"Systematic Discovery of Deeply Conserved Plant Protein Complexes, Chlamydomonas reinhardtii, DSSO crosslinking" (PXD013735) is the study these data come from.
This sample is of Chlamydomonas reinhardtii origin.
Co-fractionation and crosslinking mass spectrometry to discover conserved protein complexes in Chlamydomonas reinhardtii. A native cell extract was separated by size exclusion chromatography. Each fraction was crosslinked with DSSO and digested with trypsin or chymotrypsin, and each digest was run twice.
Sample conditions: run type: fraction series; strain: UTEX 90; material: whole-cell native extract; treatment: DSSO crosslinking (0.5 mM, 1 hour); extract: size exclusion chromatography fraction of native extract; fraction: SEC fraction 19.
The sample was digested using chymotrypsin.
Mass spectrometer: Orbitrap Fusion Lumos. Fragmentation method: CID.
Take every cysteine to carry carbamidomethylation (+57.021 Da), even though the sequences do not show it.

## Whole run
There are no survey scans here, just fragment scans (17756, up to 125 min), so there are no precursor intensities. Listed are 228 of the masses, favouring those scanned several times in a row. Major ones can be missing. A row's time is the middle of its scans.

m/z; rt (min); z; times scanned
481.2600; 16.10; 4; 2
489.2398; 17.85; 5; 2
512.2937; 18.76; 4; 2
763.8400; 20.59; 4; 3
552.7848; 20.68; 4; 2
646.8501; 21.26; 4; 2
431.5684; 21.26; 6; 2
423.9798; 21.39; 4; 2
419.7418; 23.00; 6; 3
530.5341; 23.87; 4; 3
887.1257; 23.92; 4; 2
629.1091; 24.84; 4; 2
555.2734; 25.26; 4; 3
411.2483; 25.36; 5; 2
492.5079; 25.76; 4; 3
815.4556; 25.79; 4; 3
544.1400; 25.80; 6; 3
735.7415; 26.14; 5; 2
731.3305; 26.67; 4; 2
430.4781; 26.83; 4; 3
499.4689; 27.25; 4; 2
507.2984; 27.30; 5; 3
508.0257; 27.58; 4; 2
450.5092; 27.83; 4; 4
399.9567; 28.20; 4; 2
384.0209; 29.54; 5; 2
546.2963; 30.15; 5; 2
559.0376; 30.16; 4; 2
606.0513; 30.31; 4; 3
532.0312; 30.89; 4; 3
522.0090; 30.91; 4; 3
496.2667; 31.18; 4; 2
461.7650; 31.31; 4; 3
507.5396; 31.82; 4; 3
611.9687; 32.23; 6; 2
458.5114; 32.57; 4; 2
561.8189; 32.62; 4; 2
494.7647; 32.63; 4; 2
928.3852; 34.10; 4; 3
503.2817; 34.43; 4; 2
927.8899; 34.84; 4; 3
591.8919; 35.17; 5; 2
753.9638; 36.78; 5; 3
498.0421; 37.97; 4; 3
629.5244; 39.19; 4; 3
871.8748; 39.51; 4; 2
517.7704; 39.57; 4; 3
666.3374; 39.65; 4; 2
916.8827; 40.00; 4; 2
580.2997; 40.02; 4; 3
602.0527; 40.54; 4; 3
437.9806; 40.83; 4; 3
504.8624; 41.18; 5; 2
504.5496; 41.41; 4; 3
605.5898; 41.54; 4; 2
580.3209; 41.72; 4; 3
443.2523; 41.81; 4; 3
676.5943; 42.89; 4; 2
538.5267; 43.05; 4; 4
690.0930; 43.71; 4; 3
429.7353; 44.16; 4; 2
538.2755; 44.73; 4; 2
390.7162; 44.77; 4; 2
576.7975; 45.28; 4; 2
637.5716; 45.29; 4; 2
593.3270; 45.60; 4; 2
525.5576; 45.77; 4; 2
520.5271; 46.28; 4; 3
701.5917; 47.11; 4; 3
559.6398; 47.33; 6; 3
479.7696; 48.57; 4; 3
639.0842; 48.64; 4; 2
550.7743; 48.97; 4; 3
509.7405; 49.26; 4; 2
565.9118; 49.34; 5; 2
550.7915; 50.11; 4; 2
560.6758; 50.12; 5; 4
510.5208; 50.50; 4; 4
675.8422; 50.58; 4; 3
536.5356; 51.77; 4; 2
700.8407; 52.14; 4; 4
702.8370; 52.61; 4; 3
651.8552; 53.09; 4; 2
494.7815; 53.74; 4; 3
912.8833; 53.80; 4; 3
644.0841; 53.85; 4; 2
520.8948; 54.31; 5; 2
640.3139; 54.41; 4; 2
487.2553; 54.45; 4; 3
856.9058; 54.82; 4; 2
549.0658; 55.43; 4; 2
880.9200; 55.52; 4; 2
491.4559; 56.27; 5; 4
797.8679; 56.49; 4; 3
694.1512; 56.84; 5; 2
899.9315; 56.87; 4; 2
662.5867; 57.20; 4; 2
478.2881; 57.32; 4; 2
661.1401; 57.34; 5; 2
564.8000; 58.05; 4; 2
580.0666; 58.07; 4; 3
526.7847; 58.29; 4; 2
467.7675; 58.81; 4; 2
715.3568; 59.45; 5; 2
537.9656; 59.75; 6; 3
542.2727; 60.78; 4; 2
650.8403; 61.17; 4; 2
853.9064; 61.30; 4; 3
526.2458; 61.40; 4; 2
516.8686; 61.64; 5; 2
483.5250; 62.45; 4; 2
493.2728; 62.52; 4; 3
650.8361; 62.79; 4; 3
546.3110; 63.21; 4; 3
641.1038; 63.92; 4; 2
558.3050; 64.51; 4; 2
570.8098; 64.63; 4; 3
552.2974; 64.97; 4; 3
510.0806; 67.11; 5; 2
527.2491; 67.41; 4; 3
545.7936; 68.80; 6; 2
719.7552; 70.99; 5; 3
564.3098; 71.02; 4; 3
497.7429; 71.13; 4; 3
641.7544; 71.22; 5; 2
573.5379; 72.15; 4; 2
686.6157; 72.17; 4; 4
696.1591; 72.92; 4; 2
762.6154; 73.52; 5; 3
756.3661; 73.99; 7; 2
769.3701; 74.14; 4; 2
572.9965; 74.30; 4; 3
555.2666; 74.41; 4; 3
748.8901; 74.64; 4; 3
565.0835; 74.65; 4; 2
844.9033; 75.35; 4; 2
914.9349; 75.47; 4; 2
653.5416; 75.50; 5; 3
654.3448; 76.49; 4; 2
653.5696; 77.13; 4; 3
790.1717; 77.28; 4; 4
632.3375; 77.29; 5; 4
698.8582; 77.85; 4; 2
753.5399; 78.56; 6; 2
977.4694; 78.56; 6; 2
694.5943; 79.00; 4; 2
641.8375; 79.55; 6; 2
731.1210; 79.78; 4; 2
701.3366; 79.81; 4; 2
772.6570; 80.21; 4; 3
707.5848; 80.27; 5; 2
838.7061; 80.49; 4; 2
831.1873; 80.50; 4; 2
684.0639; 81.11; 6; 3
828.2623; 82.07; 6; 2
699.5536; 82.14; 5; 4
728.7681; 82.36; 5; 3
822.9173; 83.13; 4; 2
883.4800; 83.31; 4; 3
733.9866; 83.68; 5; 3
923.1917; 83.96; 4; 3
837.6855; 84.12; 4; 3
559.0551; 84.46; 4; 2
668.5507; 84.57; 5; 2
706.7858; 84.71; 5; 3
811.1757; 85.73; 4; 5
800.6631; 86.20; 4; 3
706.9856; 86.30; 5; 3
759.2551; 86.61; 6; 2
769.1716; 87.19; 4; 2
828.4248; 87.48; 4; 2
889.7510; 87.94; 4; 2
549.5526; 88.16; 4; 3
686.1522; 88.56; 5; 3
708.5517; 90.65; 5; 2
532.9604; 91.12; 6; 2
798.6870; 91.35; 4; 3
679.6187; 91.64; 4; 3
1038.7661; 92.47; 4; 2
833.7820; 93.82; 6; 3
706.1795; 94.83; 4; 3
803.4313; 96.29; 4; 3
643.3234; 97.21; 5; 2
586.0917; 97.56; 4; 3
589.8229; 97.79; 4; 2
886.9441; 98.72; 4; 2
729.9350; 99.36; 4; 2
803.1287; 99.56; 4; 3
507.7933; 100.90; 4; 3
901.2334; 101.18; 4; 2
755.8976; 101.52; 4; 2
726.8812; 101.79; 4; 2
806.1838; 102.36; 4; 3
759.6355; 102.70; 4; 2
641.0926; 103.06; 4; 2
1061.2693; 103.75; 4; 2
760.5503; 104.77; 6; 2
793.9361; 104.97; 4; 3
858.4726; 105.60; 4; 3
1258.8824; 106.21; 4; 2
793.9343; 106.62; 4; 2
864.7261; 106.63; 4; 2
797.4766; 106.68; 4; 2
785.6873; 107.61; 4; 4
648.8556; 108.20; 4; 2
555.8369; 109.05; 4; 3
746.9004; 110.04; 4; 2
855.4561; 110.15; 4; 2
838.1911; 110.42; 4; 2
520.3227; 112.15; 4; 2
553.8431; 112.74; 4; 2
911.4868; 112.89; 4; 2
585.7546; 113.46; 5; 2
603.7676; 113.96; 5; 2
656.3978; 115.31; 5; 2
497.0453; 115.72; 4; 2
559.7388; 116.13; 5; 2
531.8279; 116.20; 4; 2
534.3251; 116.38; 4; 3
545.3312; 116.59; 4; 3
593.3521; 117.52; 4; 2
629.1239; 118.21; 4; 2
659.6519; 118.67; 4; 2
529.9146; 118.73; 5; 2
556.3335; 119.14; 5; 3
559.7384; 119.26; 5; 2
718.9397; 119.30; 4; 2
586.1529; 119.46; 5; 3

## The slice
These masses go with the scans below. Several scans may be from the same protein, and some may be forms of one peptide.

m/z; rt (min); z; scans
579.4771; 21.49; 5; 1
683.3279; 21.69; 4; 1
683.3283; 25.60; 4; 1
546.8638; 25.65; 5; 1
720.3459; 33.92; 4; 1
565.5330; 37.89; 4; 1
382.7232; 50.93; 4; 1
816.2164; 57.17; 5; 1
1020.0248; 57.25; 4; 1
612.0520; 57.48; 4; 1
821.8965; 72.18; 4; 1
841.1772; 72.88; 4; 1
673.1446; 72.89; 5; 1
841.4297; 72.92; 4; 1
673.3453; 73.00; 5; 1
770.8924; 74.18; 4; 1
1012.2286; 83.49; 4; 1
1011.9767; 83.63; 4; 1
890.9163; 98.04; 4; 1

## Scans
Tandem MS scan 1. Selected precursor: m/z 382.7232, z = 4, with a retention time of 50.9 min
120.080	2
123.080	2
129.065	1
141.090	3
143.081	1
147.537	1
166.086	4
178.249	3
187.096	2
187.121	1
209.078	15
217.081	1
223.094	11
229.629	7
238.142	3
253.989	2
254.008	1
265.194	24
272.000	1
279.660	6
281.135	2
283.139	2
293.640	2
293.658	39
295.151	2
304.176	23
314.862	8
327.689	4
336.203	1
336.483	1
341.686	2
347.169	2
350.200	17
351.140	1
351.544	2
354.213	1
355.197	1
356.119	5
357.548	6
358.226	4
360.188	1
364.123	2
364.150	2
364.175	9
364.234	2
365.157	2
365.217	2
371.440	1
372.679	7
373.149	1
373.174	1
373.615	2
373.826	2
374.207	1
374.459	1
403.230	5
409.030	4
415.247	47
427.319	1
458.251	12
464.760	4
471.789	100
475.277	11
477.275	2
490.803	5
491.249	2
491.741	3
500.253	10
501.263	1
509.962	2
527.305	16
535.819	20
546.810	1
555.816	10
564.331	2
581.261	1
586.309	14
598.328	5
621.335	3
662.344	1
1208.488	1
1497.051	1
Peptide: RFPGQLNADLRKL
Reliability: almost certain, 99%
Peak labels: 120.08 imm. F; 229.63 b4 2+; 265.19 y4 2+; 283.14 PGQ internal; 293.66 b5 2+; 304.18 b2; 314.86 y8 3+; 341.69 b6-NH3 2+; 350.20 b6 2+; 357.55 y9 3+; 358.23 y6 2+; 415.25 y7 2+; 458.25 b4; 471.79 y8 2+; 491.25 b9-H2O 2+; 491.74 b9-NH3 2+; 500.25 b9 2+; 509.96 parent 3+; 527.31 y9-NH3 2+; 535.82 y9 2+; 555.82 y10-NH3 2+; 564.33 y10 2+; 586.31 b5

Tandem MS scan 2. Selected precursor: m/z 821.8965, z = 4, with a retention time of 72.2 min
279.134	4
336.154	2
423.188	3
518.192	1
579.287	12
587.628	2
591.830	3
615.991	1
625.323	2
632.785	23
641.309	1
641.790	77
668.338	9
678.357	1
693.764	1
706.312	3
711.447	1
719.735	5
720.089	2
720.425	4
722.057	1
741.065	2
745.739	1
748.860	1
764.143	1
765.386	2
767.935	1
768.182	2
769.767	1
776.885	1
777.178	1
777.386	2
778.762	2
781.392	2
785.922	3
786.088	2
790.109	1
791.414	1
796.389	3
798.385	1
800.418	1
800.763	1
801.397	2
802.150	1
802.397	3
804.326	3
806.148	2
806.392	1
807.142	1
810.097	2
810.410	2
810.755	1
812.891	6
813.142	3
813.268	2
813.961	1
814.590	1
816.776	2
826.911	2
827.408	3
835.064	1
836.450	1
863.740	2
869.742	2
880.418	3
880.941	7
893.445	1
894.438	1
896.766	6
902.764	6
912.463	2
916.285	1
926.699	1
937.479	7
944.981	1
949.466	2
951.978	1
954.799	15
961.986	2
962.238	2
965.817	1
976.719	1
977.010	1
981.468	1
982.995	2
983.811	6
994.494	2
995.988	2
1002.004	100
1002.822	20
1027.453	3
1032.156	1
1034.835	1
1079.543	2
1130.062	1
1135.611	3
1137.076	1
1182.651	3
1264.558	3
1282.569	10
Peptide: NEATGGRYVPRAILM[+15.9949]DLEPGTM[+15.9949]DSVRSGPY
Reliability: highly likely, 90%
Peak labels: 279.13 y2; 336.15 y3; 423.19 y4; 518.19 PGTM[+15.9949]D internal; 579.29 y5; 587.63 b16 3+; 625.32 b17 3+; 632.79 y12-H2O 2+; 641.79 y12 2+; 668.34 b18 3+; 678.36 y6; 706.31 y13 2+; 765.39 y7; 802.40 b22 3+; 869.74 b24 3+; 880.42 y8; 880.94 b16 2+; 902.76 b25 3+; 937.48 b17 2+; 954.80 b26 3+; 983.81 b27 3+; 1002.00 b18 2+; 1002.82 b28 3+; 1027.45 y9; 1264.56 y12-H2O; 1282.57 y12

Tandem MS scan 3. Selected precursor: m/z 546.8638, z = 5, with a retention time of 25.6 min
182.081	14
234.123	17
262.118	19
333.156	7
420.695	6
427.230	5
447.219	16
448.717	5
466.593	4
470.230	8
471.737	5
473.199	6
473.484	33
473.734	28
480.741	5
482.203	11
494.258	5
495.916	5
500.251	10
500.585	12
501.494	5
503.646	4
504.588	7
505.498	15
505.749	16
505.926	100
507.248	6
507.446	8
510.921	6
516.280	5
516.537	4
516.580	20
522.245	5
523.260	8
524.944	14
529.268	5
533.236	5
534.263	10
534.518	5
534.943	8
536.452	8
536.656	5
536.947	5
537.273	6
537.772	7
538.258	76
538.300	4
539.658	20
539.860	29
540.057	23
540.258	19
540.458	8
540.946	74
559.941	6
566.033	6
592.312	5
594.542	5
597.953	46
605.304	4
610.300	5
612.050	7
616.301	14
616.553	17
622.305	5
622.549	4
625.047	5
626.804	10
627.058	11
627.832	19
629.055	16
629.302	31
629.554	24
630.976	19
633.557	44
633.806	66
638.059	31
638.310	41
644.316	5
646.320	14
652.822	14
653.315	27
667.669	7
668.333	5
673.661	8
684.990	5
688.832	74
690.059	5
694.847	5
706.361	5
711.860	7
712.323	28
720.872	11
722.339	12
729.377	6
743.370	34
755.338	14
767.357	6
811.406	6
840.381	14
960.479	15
Peptide: RGRM[+15.9949]STKEVDEQMLNVQNKNSSY
Reliability: more likely than not, 80%
Other contenders: RGRMSTKEVDEQM[+15.9949]LNVQNKNSSY (less likely, 5%)
Too few site-determining ions to place the modification firmly.
Peak labels, assuming the first: 182.08 y1; 420.70 y7 2+; 470.23 y8 2+; 522.25 b13 3+; 559.94 b14 3+; 597.95 b15 3+; 630.98 b16 3+; 653.32 b11 2+; 673.66 b17 3+; 712.32 y6; 840.38 y7

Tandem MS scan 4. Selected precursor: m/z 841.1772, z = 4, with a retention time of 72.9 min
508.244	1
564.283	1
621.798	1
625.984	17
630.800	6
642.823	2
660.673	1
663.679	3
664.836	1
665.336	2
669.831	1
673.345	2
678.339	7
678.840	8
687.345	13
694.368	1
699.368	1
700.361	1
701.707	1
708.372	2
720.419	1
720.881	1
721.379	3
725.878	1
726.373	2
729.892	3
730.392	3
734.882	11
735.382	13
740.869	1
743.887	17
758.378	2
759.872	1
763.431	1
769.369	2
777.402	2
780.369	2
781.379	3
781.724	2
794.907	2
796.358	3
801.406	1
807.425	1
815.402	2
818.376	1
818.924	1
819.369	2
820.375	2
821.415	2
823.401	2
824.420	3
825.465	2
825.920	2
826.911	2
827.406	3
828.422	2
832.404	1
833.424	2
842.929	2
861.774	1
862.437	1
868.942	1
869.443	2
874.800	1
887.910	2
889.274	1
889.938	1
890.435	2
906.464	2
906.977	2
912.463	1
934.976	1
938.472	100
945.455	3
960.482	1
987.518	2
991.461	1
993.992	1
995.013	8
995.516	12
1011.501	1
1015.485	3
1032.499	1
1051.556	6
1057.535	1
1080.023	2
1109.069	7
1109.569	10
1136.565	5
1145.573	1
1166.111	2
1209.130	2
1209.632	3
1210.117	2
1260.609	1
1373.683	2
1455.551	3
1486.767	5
Peptide: GSCVSRNIASLDLLPQLM[+15.9949]EGDASVEPKRRF
Reliability: highly likely, 90%
Peak labels: 564.28 b11-H2O 2+; 621.80 b12-H2O 2+; 625.98 y16 3+; 630.80 b12 2+; 663.68 y17 3+; 678.34 b13-H2O 2+; 678.84 b13-H2O 2+ isotope; 687.35 b13 2+; 734.88 b14-H2O 2+; 735.38 b14-H2O 2+ isotope; 743.89 b14 2+; 769.37 y13 2+; 825.92 y14 2+; 889.94 y15 2+; 890.44 y15 2+ isotope; 938.47 y16 2+; 945.46 b9; 995.01 y17 2+; 995.52 y17 2+ isotope; 1051.56 y18 2+; 1109.07 y19 2+; 1109.57 y19 2+ isotope; 1145.57 b11; 1209.13 y21 2+; 1209.63 y21 2+ isotope; 1260.61 b12; 1373.68 b13; 1486.77 b14

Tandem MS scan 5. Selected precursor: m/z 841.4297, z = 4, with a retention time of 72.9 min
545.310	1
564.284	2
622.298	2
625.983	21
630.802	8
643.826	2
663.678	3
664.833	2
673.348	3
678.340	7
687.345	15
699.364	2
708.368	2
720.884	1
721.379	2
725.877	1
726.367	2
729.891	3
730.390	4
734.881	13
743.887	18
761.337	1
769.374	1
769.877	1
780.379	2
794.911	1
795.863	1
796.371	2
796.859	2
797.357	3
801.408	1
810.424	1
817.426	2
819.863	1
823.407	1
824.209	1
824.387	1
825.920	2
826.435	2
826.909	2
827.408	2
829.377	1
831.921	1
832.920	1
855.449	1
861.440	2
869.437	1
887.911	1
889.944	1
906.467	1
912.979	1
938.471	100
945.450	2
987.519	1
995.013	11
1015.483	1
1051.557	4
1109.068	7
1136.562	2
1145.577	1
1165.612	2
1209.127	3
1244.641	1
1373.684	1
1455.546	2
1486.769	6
Peptide: GSCVSRNIASLDLLPQLM[+15.9949]EGDASVEPKRRF via the M+1 peak
Reliability: highly likely, 90%
Peak labels: 545.31 y9 2+; 564.28 b11-H2O 2+; 625.98 y16 3+; 630.80 b12 2+; 663.68 y17 3+; 678.34 b13-H2O 2+; 687.35 b13 2+; 734.88 b14-H2O 2+; 743.89 b14 2+; 761.34 b7; 769.37 y13 2+; 769.88 y13 2+ isotope; 825.92 y14 2+; 889.94 y15 2+; 906.47 y16-CH4SO 2+; 912.98 b17 2+; 938.47 y16 2+; 945.45 b9; 995.01 y17 2+; 1051.56 y18 2+; 1109.07 y19 2+; 1145.58 b11; 1165.61 y20 2+; 1209.13 y21 2+; 1244.64 y22 2+; 1373.68 b13; 1486.77 b14

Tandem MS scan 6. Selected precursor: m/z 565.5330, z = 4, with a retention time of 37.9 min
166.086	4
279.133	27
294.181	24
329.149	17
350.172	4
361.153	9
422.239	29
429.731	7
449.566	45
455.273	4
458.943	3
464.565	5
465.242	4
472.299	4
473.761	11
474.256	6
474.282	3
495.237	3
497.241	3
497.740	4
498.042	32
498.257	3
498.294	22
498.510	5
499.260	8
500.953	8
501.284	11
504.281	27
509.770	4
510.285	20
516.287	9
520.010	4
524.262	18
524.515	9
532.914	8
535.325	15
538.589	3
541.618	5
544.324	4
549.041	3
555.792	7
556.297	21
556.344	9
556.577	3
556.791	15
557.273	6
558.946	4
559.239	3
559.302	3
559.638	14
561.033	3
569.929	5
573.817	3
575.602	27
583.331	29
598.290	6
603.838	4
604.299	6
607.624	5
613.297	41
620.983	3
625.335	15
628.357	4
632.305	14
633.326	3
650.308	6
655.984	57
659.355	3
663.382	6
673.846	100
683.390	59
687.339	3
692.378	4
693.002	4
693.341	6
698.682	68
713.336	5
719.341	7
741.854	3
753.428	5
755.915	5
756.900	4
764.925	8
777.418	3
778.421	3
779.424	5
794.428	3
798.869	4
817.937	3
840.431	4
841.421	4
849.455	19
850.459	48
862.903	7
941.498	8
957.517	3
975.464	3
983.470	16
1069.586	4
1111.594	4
Peptide: M[+15.9949]REIVHIQGGQCGNQIGAKF
Reliability: highly likely, 90%
Peak labels: 166.09 y1; 294.18 y2; 422.24 y4; 497.74 y9 2+; 532.91 b14 3+; 535.33 y5; 561.03 parent-H2O 4+; 575.60 b15 3+; 613.30 b16 3+; 632.31 b17 3+; 633.33 b11 2+; 655.98 b18 3+; 663.38 y6; 698.68 b19 3+; 713.34 b12 2+; 741.85 b13 2+; 777.42 y7; 798.87 b14 2+; 862.90 b15 2+; 983.47 b18 2+

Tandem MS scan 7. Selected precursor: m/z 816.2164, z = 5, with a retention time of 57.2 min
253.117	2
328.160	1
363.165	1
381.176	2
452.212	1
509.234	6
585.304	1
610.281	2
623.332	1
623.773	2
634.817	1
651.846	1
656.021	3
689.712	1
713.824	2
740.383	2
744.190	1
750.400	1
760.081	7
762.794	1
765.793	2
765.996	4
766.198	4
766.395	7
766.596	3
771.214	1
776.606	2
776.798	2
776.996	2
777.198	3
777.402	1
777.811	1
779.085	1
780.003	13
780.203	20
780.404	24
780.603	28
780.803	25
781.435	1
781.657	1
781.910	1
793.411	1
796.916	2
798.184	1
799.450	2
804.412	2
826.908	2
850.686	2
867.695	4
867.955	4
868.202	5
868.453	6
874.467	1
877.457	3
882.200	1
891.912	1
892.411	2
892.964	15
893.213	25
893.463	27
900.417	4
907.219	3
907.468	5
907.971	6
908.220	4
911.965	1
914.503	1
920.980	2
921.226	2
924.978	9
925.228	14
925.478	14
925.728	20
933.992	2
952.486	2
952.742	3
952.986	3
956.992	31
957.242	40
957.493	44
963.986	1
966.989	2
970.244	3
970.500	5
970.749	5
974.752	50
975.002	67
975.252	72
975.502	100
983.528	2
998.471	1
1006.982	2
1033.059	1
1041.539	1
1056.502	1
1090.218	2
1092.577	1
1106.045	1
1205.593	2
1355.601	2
Peptide: IRGLVIPAQGTRDDNM[+15.9949]IVVNVGAQSTRDGAM[+15.9949]KATGAQAY
Reliability: highly likely, 90%
Peak labels: 253.12 y2; 363.17 y3-H2O; 381.18 y3; 452.21 y4; 509.23 y5; 585.30 b16 3+; 610.28 y6; 656.02 b18 3+; 760.08 b21 3+; 779.09 b22 3+; 868.45 b16-H2O 2+; 874.47 b25 3+; 877.46 b16 2+; 891.91 y18-NH3 2+; 892.41 y18-NH3 2+ isotope; 900.42 y18 2+; 924.98 b17-H2O 2+; 925.48 b17-NH3 2+; 933.99 b17 2+; 983.53 b18 2+; 1006.98 y20 2+; 1033.06 b19 2+; 1056.50 y21 2+; 1090.22 b31 3+; 1106.05 y22 2+

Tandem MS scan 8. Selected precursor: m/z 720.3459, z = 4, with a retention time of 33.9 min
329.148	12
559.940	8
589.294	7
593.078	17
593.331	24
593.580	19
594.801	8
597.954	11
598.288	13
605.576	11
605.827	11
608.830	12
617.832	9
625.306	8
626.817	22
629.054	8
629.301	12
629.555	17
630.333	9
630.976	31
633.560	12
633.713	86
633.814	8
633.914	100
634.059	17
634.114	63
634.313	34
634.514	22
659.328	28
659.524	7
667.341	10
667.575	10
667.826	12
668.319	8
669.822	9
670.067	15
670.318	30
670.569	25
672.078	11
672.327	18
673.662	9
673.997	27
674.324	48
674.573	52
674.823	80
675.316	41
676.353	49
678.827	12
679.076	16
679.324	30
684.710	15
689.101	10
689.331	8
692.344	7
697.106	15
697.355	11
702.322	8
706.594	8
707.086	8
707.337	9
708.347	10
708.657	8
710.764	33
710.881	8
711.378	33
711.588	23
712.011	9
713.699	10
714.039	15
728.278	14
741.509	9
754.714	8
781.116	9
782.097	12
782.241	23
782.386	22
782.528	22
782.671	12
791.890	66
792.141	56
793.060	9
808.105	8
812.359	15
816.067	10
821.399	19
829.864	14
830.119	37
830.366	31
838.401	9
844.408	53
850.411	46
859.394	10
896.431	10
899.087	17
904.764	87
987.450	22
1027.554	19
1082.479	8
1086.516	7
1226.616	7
Peptide: RGRMSTKEVDEQM[+15.9949]LNVQNKNSSYF via the M+1 peak
Reliability: more likely than not, 70%
Other contenders: RGRM[+15.9949]STKEVDEQMLNVQNKNSSYF via the M+1 peak (less likely, 5%)
Too few site-determining ions to place the modification firmly.
Peak labels, assuming the first: 329.15 y2; 559.94 b14 3+; 597.95 b15 3+; 598.29 b15 3+ isotope; 630.98 b16 3+; 672.33 b6-NH3; 673.66 b17 3+; 674.00 b17 3+ isotope; 821.40 b21 3+; 850.41 b22 3+; 859.39 y7; 896.43 b15 2+; 904.76 b23 3+; 987.45 y8; 1027.55 b9-H2O; 1086.52 y9

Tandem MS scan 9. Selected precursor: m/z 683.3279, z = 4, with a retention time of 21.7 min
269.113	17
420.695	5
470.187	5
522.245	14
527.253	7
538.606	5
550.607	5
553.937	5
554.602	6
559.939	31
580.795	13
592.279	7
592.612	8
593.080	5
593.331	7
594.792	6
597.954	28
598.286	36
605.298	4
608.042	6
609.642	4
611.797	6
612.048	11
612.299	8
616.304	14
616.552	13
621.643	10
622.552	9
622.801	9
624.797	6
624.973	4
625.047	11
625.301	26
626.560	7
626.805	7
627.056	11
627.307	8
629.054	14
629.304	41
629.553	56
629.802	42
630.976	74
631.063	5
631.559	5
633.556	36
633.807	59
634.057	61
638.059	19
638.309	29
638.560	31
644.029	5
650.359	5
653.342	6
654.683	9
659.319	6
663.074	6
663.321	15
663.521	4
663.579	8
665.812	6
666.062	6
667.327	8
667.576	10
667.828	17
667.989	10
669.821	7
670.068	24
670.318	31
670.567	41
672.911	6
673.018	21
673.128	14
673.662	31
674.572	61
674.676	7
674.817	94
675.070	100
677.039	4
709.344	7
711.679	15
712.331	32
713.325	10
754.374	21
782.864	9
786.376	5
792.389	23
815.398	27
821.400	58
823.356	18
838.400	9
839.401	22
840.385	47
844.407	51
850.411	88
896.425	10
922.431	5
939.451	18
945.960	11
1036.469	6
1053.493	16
Peptide: RGRMSTKEVDEQM[+15.9949]LNVQNKNSSY
Reliability: almost certain, 98%
Peak labels: 269.11 y2; 420.70 y7 2+; 470.19 y4; 522.25 b13 3+; 527.25 y9 2+; 559.94 b14 3+; 580.80 b10 2+; 597.95 b15 3+; 598.29 y5; 630.98 b16 3+; 667.33 parent-CH4SO 4+; 667.58 parent-CH4SO 4+ isotope; 667.83 parent-CH4SO 4+ 2nd isotope; 673.66 b17 3+; 709.34 b12 2+; 711.68 b18 3+; 712.33 y6; 754.37 b19 3+; 782.86 b13 2+; 792.39 b20 3+; 821.40 b21 3+; 823.36 y7-NH3; 839.40 b14 2+; 840.39 y7; 850.41 b22 3+; 896.43 b15 2+; 922.43 y8-NH3; 939.45 y8; 945.96 b16 2+; 1036.47 y9-NH3; 1053.49 y9

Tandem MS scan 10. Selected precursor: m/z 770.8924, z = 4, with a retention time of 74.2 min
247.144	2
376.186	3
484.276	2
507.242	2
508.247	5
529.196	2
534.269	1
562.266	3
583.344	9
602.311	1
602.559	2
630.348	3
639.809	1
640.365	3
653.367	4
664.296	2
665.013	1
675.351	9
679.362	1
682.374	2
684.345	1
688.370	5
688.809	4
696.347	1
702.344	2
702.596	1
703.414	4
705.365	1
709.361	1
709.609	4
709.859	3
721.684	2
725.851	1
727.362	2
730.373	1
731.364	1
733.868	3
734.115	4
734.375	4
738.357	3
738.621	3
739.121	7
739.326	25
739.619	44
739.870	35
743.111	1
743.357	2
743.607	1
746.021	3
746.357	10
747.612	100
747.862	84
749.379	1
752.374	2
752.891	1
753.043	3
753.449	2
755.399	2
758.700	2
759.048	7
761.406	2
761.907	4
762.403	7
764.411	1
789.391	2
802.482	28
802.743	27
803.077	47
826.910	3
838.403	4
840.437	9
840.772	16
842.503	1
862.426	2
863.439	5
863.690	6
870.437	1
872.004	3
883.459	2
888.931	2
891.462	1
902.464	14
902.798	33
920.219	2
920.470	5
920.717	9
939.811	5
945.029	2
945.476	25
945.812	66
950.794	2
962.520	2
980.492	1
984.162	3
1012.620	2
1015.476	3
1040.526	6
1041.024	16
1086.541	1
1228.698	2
Peptide: FVEWIPNNVKSSVCDIPPKGLKM[+15.9949]SATF
Reliability: about even, 60%
Peak labels: 247.14 b2; 376.19 b3; 534.27 a4; 562.27 b4; 653.37 y12 2+; 675.35 b5; 709.36 y25 4+; 709.61 y25 4+ isotope; 709.86 y25 4+ 2nd isotope; 802.74 y22 3+; 803.08 y22 3+ isotope; 840.44 y15 2+; 870.44 y8; 902.46 y24 3+; 902.80 y24 3+ isotope; 945.48 y25 3+; 945.81 y25 3+ isotope

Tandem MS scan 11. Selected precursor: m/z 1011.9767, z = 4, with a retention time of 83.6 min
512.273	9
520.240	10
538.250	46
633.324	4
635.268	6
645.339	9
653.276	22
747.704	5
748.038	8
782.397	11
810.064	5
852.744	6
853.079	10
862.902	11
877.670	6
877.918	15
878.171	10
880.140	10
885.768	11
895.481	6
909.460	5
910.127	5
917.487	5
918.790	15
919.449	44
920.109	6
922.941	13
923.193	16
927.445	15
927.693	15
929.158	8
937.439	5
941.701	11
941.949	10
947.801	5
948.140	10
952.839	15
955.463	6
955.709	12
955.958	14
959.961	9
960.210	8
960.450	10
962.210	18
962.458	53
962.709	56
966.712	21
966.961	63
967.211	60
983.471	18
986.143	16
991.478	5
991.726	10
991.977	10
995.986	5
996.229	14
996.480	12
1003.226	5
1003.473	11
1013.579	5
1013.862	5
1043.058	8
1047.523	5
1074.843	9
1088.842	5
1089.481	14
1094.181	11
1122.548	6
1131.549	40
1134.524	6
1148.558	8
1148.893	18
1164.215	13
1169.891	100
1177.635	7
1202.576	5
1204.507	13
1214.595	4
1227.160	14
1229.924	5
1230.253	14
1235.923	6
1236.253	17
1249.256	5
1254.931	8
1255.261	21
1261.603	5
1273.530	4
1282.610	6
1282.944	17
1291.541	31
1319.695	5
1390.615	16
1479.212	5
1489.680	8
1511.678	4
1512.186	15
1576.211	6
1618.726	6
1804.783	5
Against scan 6, the neutral mass is about 1785.77 Da heavier. Recurring here: that scan's b11 2+, b15 2+ and b18 2+.
Peptide: M[+15.9949]REIVHIQGGQCGNQIGAKFWEVVSDEHGIDPTGTY
Reliability: almost certain, 99%
Peak labels: 512.27 b8 2+; 520.24 y5-H2O; 538.25 y5; 633.32 b11 2+; 635.27 y6-H2O; 645.34 b5; 653.28 y6; 747.70 b20 3+; 748.04 b20 3+ isotope; 782.40 b6; 852.74 b22 3+; 853.08 b22 3+ isotope; 862.90 b15 2+; 885.77 b23 3+; 895.48 b7; 918.79 b24 3+; 919.45 b16 2+; 947.80 b25 3+; 948.14 b25 3+ isotope; 960.45 y9; 983.47 b18 2+; 986.14 b26 3+; 1047.52 b19 2+; 1074.84 b28 3+; 1089.48 y10; 1131.55 b30 3+; 1169.89 b31 3+; 1204.51 y11; 1235.92 b33 3+; 1236.25 b33 3+ isotope; 1254.93 b34 3+; 1255.26 b34 3+ isotope; 1273.53 y12-H2O; 1291.54 y12; 1390.62 y13; 1489.68 y14; 1511.68 y28 2+; 1512.19 y28 2+ isotope; 1618.73 y15

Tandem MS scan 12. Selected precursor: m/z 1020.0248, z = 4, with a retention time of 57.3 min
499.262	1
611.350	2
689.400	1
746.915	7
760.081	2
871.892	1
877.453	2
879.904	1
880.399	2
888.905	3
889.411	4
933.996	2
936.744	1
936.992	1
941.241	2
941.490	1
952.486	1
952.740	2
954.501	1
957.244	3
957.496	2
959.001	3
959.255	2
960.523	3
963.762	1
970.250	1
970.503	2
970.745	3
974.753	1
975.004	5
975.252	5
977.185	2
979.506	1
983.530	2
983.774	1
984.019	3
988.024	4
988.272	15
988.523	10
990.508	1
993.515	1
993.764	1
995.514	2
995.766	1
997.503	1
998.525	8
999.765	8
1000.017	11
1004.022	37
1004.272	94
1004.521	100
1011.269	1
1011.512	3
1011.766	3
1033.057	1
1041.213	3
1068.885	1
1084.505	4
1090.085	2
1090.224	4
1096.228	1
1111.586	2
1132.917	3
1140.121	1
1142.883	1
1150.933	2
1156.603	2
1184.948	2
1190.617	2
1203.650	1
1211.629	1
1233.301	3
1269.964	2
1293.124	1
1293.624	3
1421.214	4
The same neutral mass as scan 7, at another charge and at about the same time. Recurring here: scan 7's b16 2+, b17 2+, b18 2+, b19 2+, b21 3+ and b31 3+.
Peptide: IRGLVIPAQGTRDDNM[+15.9949]IVVNVGAQSTRDGAM[+15.9949]KATGAQAY
Reliability: highly likely, 90%
Peak labels: 689.40 b13 2+; 746.92 b14 2+; 760.08 b21 3+; 877.45 b16 2+; 934.00 b17 2+; 983.53 b18 2+; 998.53 b28 3+; 1004.02 parent-CH4SO 4+; 1004.27 parent-CH4SO 4+ isotope; 1004.52 parent-CH4SO 4+ 2nd isotope; 1033.06 b19 2+; 1041.21 b30 3+; 1084.51 y11; 1090.09 b20 2+; 1090.22 b31 3+; 1132.92 b32 3+; 1156.60 b33 3+; 1203.65 b23 2+; 1269.96 y37 3+; 1293.12 y25 2+; 1293.62 y25 2+ isotope

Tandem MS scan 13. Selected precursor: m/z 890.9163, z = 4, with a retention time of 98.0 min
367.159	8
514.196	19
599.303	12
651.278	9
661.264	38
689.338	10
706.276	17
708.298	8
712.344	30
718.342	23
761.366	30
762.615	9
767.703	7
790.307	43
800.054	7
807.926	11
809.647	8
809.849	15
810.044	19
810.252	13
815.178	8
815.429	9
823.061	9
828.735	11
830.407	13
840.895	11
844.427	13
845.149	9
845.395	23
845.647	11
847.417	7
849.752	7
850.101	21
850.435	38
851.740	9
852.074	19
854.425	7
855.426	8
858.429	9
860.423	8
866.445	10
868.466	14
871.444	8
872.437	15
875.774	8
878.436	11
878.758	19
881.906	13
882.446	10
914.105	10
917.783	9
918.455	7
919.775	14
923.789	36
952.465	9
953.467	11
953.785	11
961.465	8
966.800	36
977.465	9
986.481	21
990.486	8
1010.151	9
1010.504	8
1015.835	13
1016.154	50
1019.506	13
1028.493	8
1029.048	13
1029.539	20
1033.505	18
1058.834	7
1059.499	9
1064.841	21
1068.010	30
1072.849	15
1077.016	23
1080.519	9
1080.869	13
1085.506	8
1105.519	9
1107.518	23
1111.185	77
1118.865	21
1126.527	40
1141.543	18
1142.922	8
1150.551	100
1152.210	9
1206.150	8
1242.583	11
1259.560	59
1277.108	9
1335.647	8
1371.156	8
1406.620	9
Peptide: N[+0.9840]LDCVVTGEDRQAQQEVLQKVAEEIDDRDW via the M+1 peak
Reliability: about even, 40%
Other contenders: NLDCVVTGEDRQAQQ[+0.9840]EVLQKVAEEIDDRDW via the M+1 peak (less likely, 5%); NLDCVVTGEDRQ[+0.9840]AQQEVLQKVAEEIDDRDW via the M+1 peak (less likely, 5%); NLDCVVTGEDRQAQ[+0.9840]QEVLQKVAEEIDDRDW via the M+1 peak (less likely, 5%)
Peak labels, assuming the first: 706.28 y5; 858.43 y14 2+; 919.78 y23 3+; 953.47 y24 3+; 986.48 y25 3+; 990.49 b26 3+; 1019.51 y26 3+; 1072.85 y27 3+; 1080.87 b28 3+; 1111.19 y28 3+; 1141.54 y19-H2O 2+; 1150.55 y19 2+; 1277.11 y21-H2O 2+; 1371.16 b24 2+

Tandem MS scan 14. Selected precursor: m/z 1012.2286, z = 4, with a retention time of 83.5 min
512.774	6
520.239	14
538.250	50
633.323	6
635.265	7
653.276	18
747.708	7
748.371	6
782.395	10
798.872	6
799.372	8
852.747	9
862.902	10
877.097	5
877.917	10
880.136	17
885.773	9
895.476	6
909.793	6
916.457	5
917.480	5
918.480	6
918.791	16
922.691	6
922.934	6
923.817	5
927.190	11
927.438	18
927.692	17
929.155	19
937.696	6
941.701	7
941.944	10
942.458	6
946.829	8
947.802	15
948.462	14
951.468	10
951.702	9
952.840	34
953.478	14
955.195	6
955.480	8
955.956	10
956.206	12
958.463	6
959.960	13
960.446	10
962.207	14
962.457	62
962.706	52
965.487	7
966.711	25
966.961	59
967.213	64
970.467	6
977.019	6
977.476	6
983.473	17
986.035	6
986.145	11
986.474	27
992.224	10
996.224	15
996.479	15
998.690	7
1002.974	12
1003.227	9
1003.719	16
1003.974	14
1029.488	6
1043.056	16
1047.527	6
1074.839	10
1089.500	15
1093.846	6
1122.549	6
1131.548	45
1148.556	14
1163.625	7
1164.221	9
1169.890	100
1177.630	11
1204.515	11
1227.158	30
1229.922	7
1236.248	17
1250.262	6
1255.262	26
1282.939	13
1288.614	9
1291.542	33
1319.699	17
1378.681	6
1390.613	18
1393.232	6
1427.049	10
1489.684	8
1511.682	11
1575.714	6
Peptide: M[+15.9949]REIVHIQGGQCGNQIGAKFWEVVSDEHGIDPTGTY via the M+1 peak
Reliability: almost certain, 98%
Peak labels: 520.24 y5-H2O; 538.25 y5; 633.32 b11 2+; 635.27 y6-H2O; 653.28 y6; 747.71 b20 3+; 782.40 b6; 798.87 b14 2+; 799.37 b14 2+ isotope; 852.75 b22 3+; 862.90 b15 2+; 885.77 b23 3+; 895.48 b7; 918.79 b24 3+; 927.44 y25 3+; 947.80 b25 3+; 960.45 y9; 983.47 b18 2+; 986.15 b26 3+; 986.47 b26 3+ isotope; 1047.53 b19 2+; 1074.84 b28 3+; 1089.50 y10; 1093.85 b29 3+; 1131.55 b30 3+; 1169.89 b31 3+; 1204.52 y11; 1288.61 b35 3+; 1291.54 y12; 1390.61 y13; 1489.68 y14; 1511.68 y28 2+; 1575.71 y29 2+

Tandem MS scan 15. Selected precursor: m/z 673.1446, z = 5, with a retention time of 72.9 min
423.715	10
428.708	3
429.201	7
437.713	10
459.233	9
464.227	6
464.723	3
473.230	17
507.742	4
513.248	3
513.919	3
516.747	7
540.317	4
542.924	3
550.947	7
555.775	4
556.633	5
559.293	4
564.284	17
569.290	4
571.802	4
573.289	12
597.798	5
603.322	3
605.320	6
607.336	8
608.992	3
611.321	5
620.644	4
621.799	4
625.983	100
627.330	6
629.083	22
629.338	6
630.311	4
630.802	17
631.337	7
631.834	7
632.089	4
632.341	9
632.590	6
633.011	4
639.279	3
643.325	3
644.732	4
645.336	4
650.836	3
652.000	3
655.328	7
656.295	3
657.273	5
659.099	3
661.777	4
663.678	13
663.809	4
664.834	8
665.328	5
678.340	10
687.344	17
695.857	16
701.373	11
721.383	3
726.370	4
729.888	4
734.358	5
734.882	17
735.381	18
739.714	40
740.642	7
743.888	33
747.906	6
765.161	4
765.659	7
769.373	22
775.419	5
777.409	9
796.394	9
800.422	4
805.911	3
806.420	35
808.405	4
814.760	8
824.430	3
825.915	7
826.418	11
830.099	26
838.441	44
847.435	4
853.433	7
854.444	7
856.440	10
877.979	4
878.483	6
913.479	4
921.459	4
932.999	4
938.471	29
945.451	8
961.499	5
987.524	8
The same neutral mass as scan 4, in a different charge state and at about the same time. The peaks in common include that scan's b12 2+, b13 2+, b14 2+, y13 2+, y14 2+, y16 2+, y16 3+ and y17 3+.
Peptide: GSCVSRNIASLDLLPQLM[+15.9949]EGDASVEPKRRF
Reliability: highly likely, 90%
Peak labels: 428.71 b8-H2O 2+; 429.20 b8-NH3 2+; 437.71 b8 2+; 464.23 b9-H2O 2+; 464.72 b9-NH3 2+; 473.23 b9 2+; 507.74 b10-H2O 2+; 513.25 y13 3+; 516.75 b10 2+; 550.95 y14 3+; 564.28 b11-H2O 2+; 573.29 b11 2+; 621.80 b12-H2O 2+; 625.98 y16 3+; 630.80 b12 2+; 631.34 y11 2+; 631.83 y11 2+ isotope; 632.34 y11 2+ 2nd isotope; 663.68 y17 3+; 678.34 b13-H2O 2+; 687.34 b13 2+; 695.86 y12 2+; 701.37 y18 3+; 734.88 b14-H2O 2+; 735.38 b14-H2O 2+ isotope; 739.71 y19 3+; 743.89 b14 2+; 769.37 y13 2+; 777.41 y20 3+; 806.42 y21 3+; 825.92 y14 2+; 826.42 y14 2+ isotope; 830.10 y22 3+; 847.44 b16-H2O 2+; 856.44 b16 2+; 938.47 y16 2+; 945.45 b9

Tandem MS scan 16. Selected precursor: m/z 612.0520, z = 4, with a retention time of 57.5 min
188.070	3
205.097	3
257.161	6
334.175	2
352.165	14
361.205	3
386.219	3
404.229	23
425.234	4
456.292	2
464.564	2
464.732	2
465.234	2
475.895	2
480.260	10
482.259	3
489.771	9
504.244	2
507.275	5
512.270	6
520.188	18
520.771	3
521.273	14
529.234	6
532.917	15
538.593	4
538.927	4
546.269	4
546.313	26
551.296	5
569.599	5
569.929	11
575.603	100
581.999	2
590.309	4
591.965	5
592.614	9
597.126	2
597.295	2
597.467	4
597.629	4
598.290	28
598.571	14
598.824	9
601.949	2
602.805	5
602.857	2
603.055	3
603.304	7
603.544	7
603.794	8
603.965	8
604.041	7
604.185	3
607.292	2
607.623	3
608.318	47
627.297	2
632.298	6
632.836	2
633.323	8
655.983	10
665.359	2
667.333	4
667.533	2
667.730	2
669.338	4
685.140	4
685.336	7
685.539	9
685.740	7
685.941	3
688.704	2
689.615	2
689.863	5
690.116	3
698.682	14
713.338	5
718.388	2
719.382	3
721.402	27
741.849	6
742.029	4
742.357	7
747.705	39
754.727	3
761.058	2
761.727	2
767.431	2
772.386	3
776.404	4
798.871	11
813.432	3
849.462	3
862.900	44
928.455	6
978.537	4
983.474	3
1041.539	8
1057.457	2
Compared with scan 6, this peptide measures about 186.08 Da heavier. Shared peaks include scan 6's b14 2+, b14 3+, b15 2+, b15 3+, b17 3+, b18 2+, b18 3+ and b19 3+. Shifted by that mass: scan 6's y1 to 352.17 (y2 here), y2 to 480.26 (y3 here), y4 to 608.32 (y5 here), y5 to 721.40 (y6 here), y6 to 849.46 (y7 here).
Peptide: M[+15.9949]REIVHIQGGQCGNQIGAKFW
Reliability: almost certain, 99%
Peak labels: 205.10 y1; 257.16 GAK internal; 352.17 y2; 361.21 y6 2+; 404.23 GAKF internal; 425.23 y7 2+; 475.90 b12 3+; 480.26 y3; 482.26 y8 2+; 512.27 b8 2+; 532.92 b14 3+; 546.27 b4; 551.30 y4; 575.60 b15 3+; 608.32 y5; 632.30 b17 3+; 633.32 b11 2+; 655.98 b18 3+; 698.68 b19 3+; 713.34 b12 2+; 721.40 y6; 741.85 b13 2+; 742.36 b13 2+ isotope; 747.71 b20 3+; 798.87 b14 2+; 849.46 y7; 862.90 b15 2+; 983.47 b18 2+

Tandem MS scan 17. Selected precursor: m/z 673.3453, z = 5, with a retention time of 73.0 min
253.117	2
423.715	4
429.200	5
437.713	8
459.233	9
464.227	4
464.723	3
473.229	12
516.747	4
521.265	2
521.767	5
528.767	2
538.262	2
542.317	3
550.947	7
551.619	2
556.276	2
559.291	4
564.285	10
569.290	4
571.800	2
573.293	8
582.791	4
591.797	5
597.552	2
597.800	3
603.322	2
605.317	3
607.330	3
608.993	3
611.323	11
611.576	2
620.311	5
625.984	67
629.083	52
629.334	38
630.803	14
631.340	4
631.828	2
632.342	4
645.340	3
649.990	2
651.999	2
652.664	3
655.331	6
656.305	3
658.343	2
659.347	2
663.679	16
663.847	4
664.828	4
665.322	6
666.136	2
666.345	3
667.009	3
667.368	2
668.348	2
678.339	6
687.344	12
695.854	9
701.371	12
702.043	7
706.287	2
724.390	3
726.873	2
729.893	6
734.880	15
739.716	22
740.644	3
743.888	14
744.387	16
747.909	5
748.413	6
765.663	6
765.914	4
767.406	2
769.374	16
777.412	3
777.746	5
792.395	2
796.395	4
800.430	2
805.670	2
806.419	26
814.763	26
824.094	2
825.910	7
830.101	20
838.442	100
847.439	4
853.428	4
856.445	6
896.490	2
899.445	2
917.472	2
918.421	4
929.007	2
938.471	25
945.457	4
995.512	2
Peptide: GSCVSRNIASLDLLPQLM[+15.9949]EGDASVEPKRRF via the M+1 peak
Reliability: highly likely, 90%
Peak labels: 429.20 b8-NH3 2+; 437.71 b8 2+; 464.23 b9-H2O 2+; 464.72 b9-NH3 2+; 473.23 b9 2+; 516.75 b10 2+; 550.95 y14 3+; 564.29 b11-H2O 2+; 573.29 b11 2+; 625.98 y16 3+; 630.80 b12 2+; 631.34 y11 2+; 663.68 y17 3+; 678.34 b13-H2O 2+; 687.34 b13 2+; 695.85 y12 2+; 701.37 y18 3+; 734.88 b14-H2O 2+; 739.72 y19 3+; 743.89 b14 2+; 744.39 b14 2+ isotope; 769.37 y13 2+; 777.41 y20 3+; 777.75 y20 3+ isotope; 806.42 y21 3+; 825.91 y14 2+; 830.10 y22 3+; 847.44 b16-H2O 2+; 856.45 b16 2+; 938.47 y16 2+; 945.46 b9

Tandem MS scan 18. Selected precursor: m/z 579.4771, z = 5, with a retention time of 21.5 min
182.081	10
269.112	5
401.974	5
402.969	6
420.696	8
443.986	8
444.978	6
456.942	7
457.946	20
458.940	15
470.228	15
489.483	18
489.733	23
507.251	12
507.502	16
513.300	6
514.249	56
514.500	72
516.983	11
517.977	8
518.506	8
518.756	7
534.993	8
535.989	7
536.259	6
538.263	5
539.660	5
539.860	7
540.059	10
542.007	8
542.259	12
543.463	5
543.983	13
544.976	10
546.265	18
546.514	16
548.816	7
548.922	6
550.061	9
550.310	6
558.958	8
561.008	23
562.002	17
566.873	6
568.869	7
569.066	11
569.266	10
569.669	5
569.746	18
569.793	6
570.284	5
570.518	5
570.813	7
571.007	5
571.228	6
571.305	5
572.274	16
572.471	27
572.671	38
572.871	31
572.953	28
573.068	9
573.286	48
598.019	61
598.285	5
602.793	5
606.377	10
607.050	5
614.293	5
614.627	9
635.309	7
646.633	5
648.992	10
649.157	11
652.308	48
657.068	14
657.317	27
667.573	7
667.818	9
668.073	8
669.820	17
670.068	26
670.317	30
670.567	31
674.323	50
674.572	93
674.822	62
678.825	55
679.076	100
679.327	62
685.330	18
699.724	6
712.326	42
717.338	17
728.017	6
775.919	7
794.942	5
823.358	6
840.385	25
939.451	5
Relative to scan 9, this peptide measures about 163.07 Da heavier. Recurring here: that scan's y2, y5, y6, y7, y7 2+ and y8. Shifted by that mass, divided by the ion's charge: scan 9's b14 3+ to 614.29 (b15 3+ here), b15 3+ to 652.31 (b16 3+ here), b16 3+ to 685.33 (b17 3+ here), b17 3+ to 728.02 (b18 3+ here).
Peptide: FRGRM[+15.9949]STKEVDEQM[+15.9949]LNVQNKNSSY
Reliability: highly likely, 90%
Peak labels: 182.08 y1; 269.11 y2; 420.70 y7 2+; 470.23 y8 2+; 550.06 y23 5+; 598.29 y5; 614.29 b15 3+; 614.63 b15 3+ isotope; 652.31 b16 3+; 657.32 y11 2+; 685.33 b17 3+; 712.33 y6; 728.02 b18 3+; 823.36 y7-NH3; 840.39 y7; 939.45 y8

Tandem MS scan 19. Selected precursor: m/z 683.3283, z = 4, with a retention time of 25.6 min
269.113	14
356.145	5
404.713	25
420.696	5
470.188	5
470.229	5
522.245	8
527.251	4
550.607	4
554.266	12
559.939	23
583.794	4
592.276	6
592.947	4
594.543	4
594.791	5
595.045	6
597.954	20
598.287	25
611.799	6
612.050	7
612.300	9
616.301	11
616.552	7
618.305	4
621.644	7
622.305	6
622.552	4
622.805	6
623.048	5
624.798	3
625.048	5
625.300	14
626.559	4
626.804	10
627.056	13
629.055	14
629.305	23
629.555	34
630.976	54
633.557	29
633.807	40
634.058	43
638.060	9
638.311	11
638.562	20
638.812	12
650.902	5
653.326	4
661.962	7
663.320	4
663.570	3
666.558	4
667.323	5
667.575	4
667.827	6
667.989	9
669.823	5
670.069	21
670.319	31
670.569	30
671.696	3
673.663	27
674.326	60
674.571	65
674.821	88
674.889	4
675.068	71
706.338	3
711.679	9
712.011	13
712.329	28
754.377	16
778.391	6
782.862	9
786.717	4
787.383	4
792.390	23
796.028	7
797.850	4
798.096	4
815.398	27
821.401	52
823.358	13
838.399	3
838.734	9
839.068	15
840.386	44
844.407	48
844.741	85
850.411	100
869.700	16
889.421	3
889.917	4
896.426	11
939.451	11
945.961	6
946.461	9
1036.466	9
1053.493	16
The same precursor as scan 9, but 4 min later. A modification may sit on another residue here, which would move the fragments between the two sites. Recurring here: that scan's y4, y5, y6, y7, y7 2+, y8, y9 and y9 2+.
Peptide: RGRM[+15.9949]STKEVDEQMLNVQNKNSSY
Reliability: more likely than not, 75%
Other contenders: RGRMSTKEVDEQM[+15.9949]LNVQNKNSSY (less likely, 20%)
Too few site-determining ions to place the modification firmly.
Peak labels, assuming the first: 269.11 y2; 356.15 y3; 420.70 y7 2+; 470.19 y4; 470.23 y8 2+; 522.25 b13 3+; 527.25 y9 2+; 559.94 b14 3+; 583.79 y10 2+; 597.95 b15 3+; 598.29 y5; 630.98 b16 3+; 673.66 b17 3+; 711.68 b18 3+; 712.01 b18 3+ isotope; 712.33 y6; 754.38 b19 3+; 782.86 b13 2+; 792.39 b20 3+; 821.40 b21 3+; 823.36 y7-NH3; 840.39 y7; 850.41 b22 3+; 896.43 b15 2+; 939.45 y8; 945.96 b16 2+; 946.46 b16 2+ isotope; 1036.47 y9-NH3; 1053.49 y9

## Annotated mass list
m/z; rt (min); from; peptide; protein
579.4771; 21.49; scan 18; FRGRM[+15.9949]STKEVDEQM[+15.9949]LNVQNKNSSY; TUBB1
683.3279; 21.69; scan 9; RGRMSTKEVDEQM[+15.9949]LNVQNKNSSY; TUBB1
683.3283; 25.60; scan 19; RGRM[+15.9949]STKEVDEQMLNVQNKNSSY (site uncertain); TUBB1
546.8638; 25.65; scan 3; RGRM[+15.9949]STKEVDEQMLNVQNKNSSY (site uncertain); TUBB1
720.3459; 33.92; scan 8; RGRMSTKEVDEQM[+15.9949]LNVQNKNSSYF via the M+1 peak (uncertain); TUBB1, if the peptide is right
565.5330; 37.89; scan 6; M[+15.9949]REIVHIQGGQCGNQIGAKF; TUBB1
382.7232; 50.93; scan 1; RFPGQLNADLRKL; TUBB1
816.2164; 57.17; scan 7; IRGLVIPAQGTRDDNM[+15.9949]IVVNVGAQSTRDGAM[+15.9949]KATGAQAY; Autolysin (P31178)
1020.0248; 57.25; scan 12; IRGLVIPAQGTRDDNM[+15.9949]IVVNVGAQSTRDGAM[+15.9949]KATGAQAY; Autolysin (P31178)
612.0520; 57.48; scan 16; M[+15.9949]REIVHIQGGQCGNQIGAKFW; TUBB1
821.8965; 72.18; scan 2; NEATGGRYVPRAILM[+15.9949]DLEPGTM[+15.9949]DSVRSGPY; TUBB1
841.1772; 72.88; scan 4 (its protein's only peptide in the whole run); GSCVSRNIASLDLLPQLM[+15.9949]EGDASVEPKRRF; MI domain-containing protein (A0A2K3D4R1) (rests on one peptide)
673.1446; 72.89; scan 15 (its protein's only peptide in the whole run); GSCVSRNIASLDLLPQLM[+15.9949]EGDASVEPKRRF; MI domain-containing protein (A0A2K3D4R1) (rests on one peptide)
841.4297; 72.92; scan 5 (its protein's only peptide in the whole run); GSCVSRNIASLDLLPQLM[+15.9949]EGDASVEPKRRF via the M+1 peak; MI domain-containing protein (A0A2K3D4R1) (rests on one peptide)
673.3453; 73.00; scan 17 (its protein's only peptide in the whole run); GSCVSRNIASLDLLPQLM[+15.9949]EGDASVEPKRRF via the M+1 peak; MI domain-containing protein (A0A2K3D4R1) (rests on one peptide)
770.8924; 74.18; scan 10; FVEWIPNNVKSSVCDIPPKGLKM[+15.9949]SATF (uncertain); TUBB1, if the peptide is right
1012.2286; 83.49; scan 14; M[+15.9949]REIVHIQGGQCGNQIGAKFWEVVSDEHGIDPTGTY via the M+1 peak; TUBB1
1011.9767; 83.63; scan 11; M[+15.9949]REIVHIQGGQCGNQIGAKFWEVVSDEHGIDPTGTY; TUBB1
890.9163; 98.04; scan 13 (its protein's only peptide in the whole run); N[+0.9840]LDCVVTGEDRQAQQEVLQKVAEEIDDRDW via the M+1 peak (only a guess); MI domain-containing protein (A0A2K3D4R1), if the peptide is right (rests on one peptide)

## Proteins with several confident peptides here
- Scans 1, 2, 3, 6, 9, 11, 14, 16, 18 and 19: 7 peptides of Tubulin beta-1/beta-2 chain (TUBB1, P04690). These scans cover residues 1-36, 52-81, 241-253 and 317-340 of its 443 residues. Scans 8 and 10 may belong here too.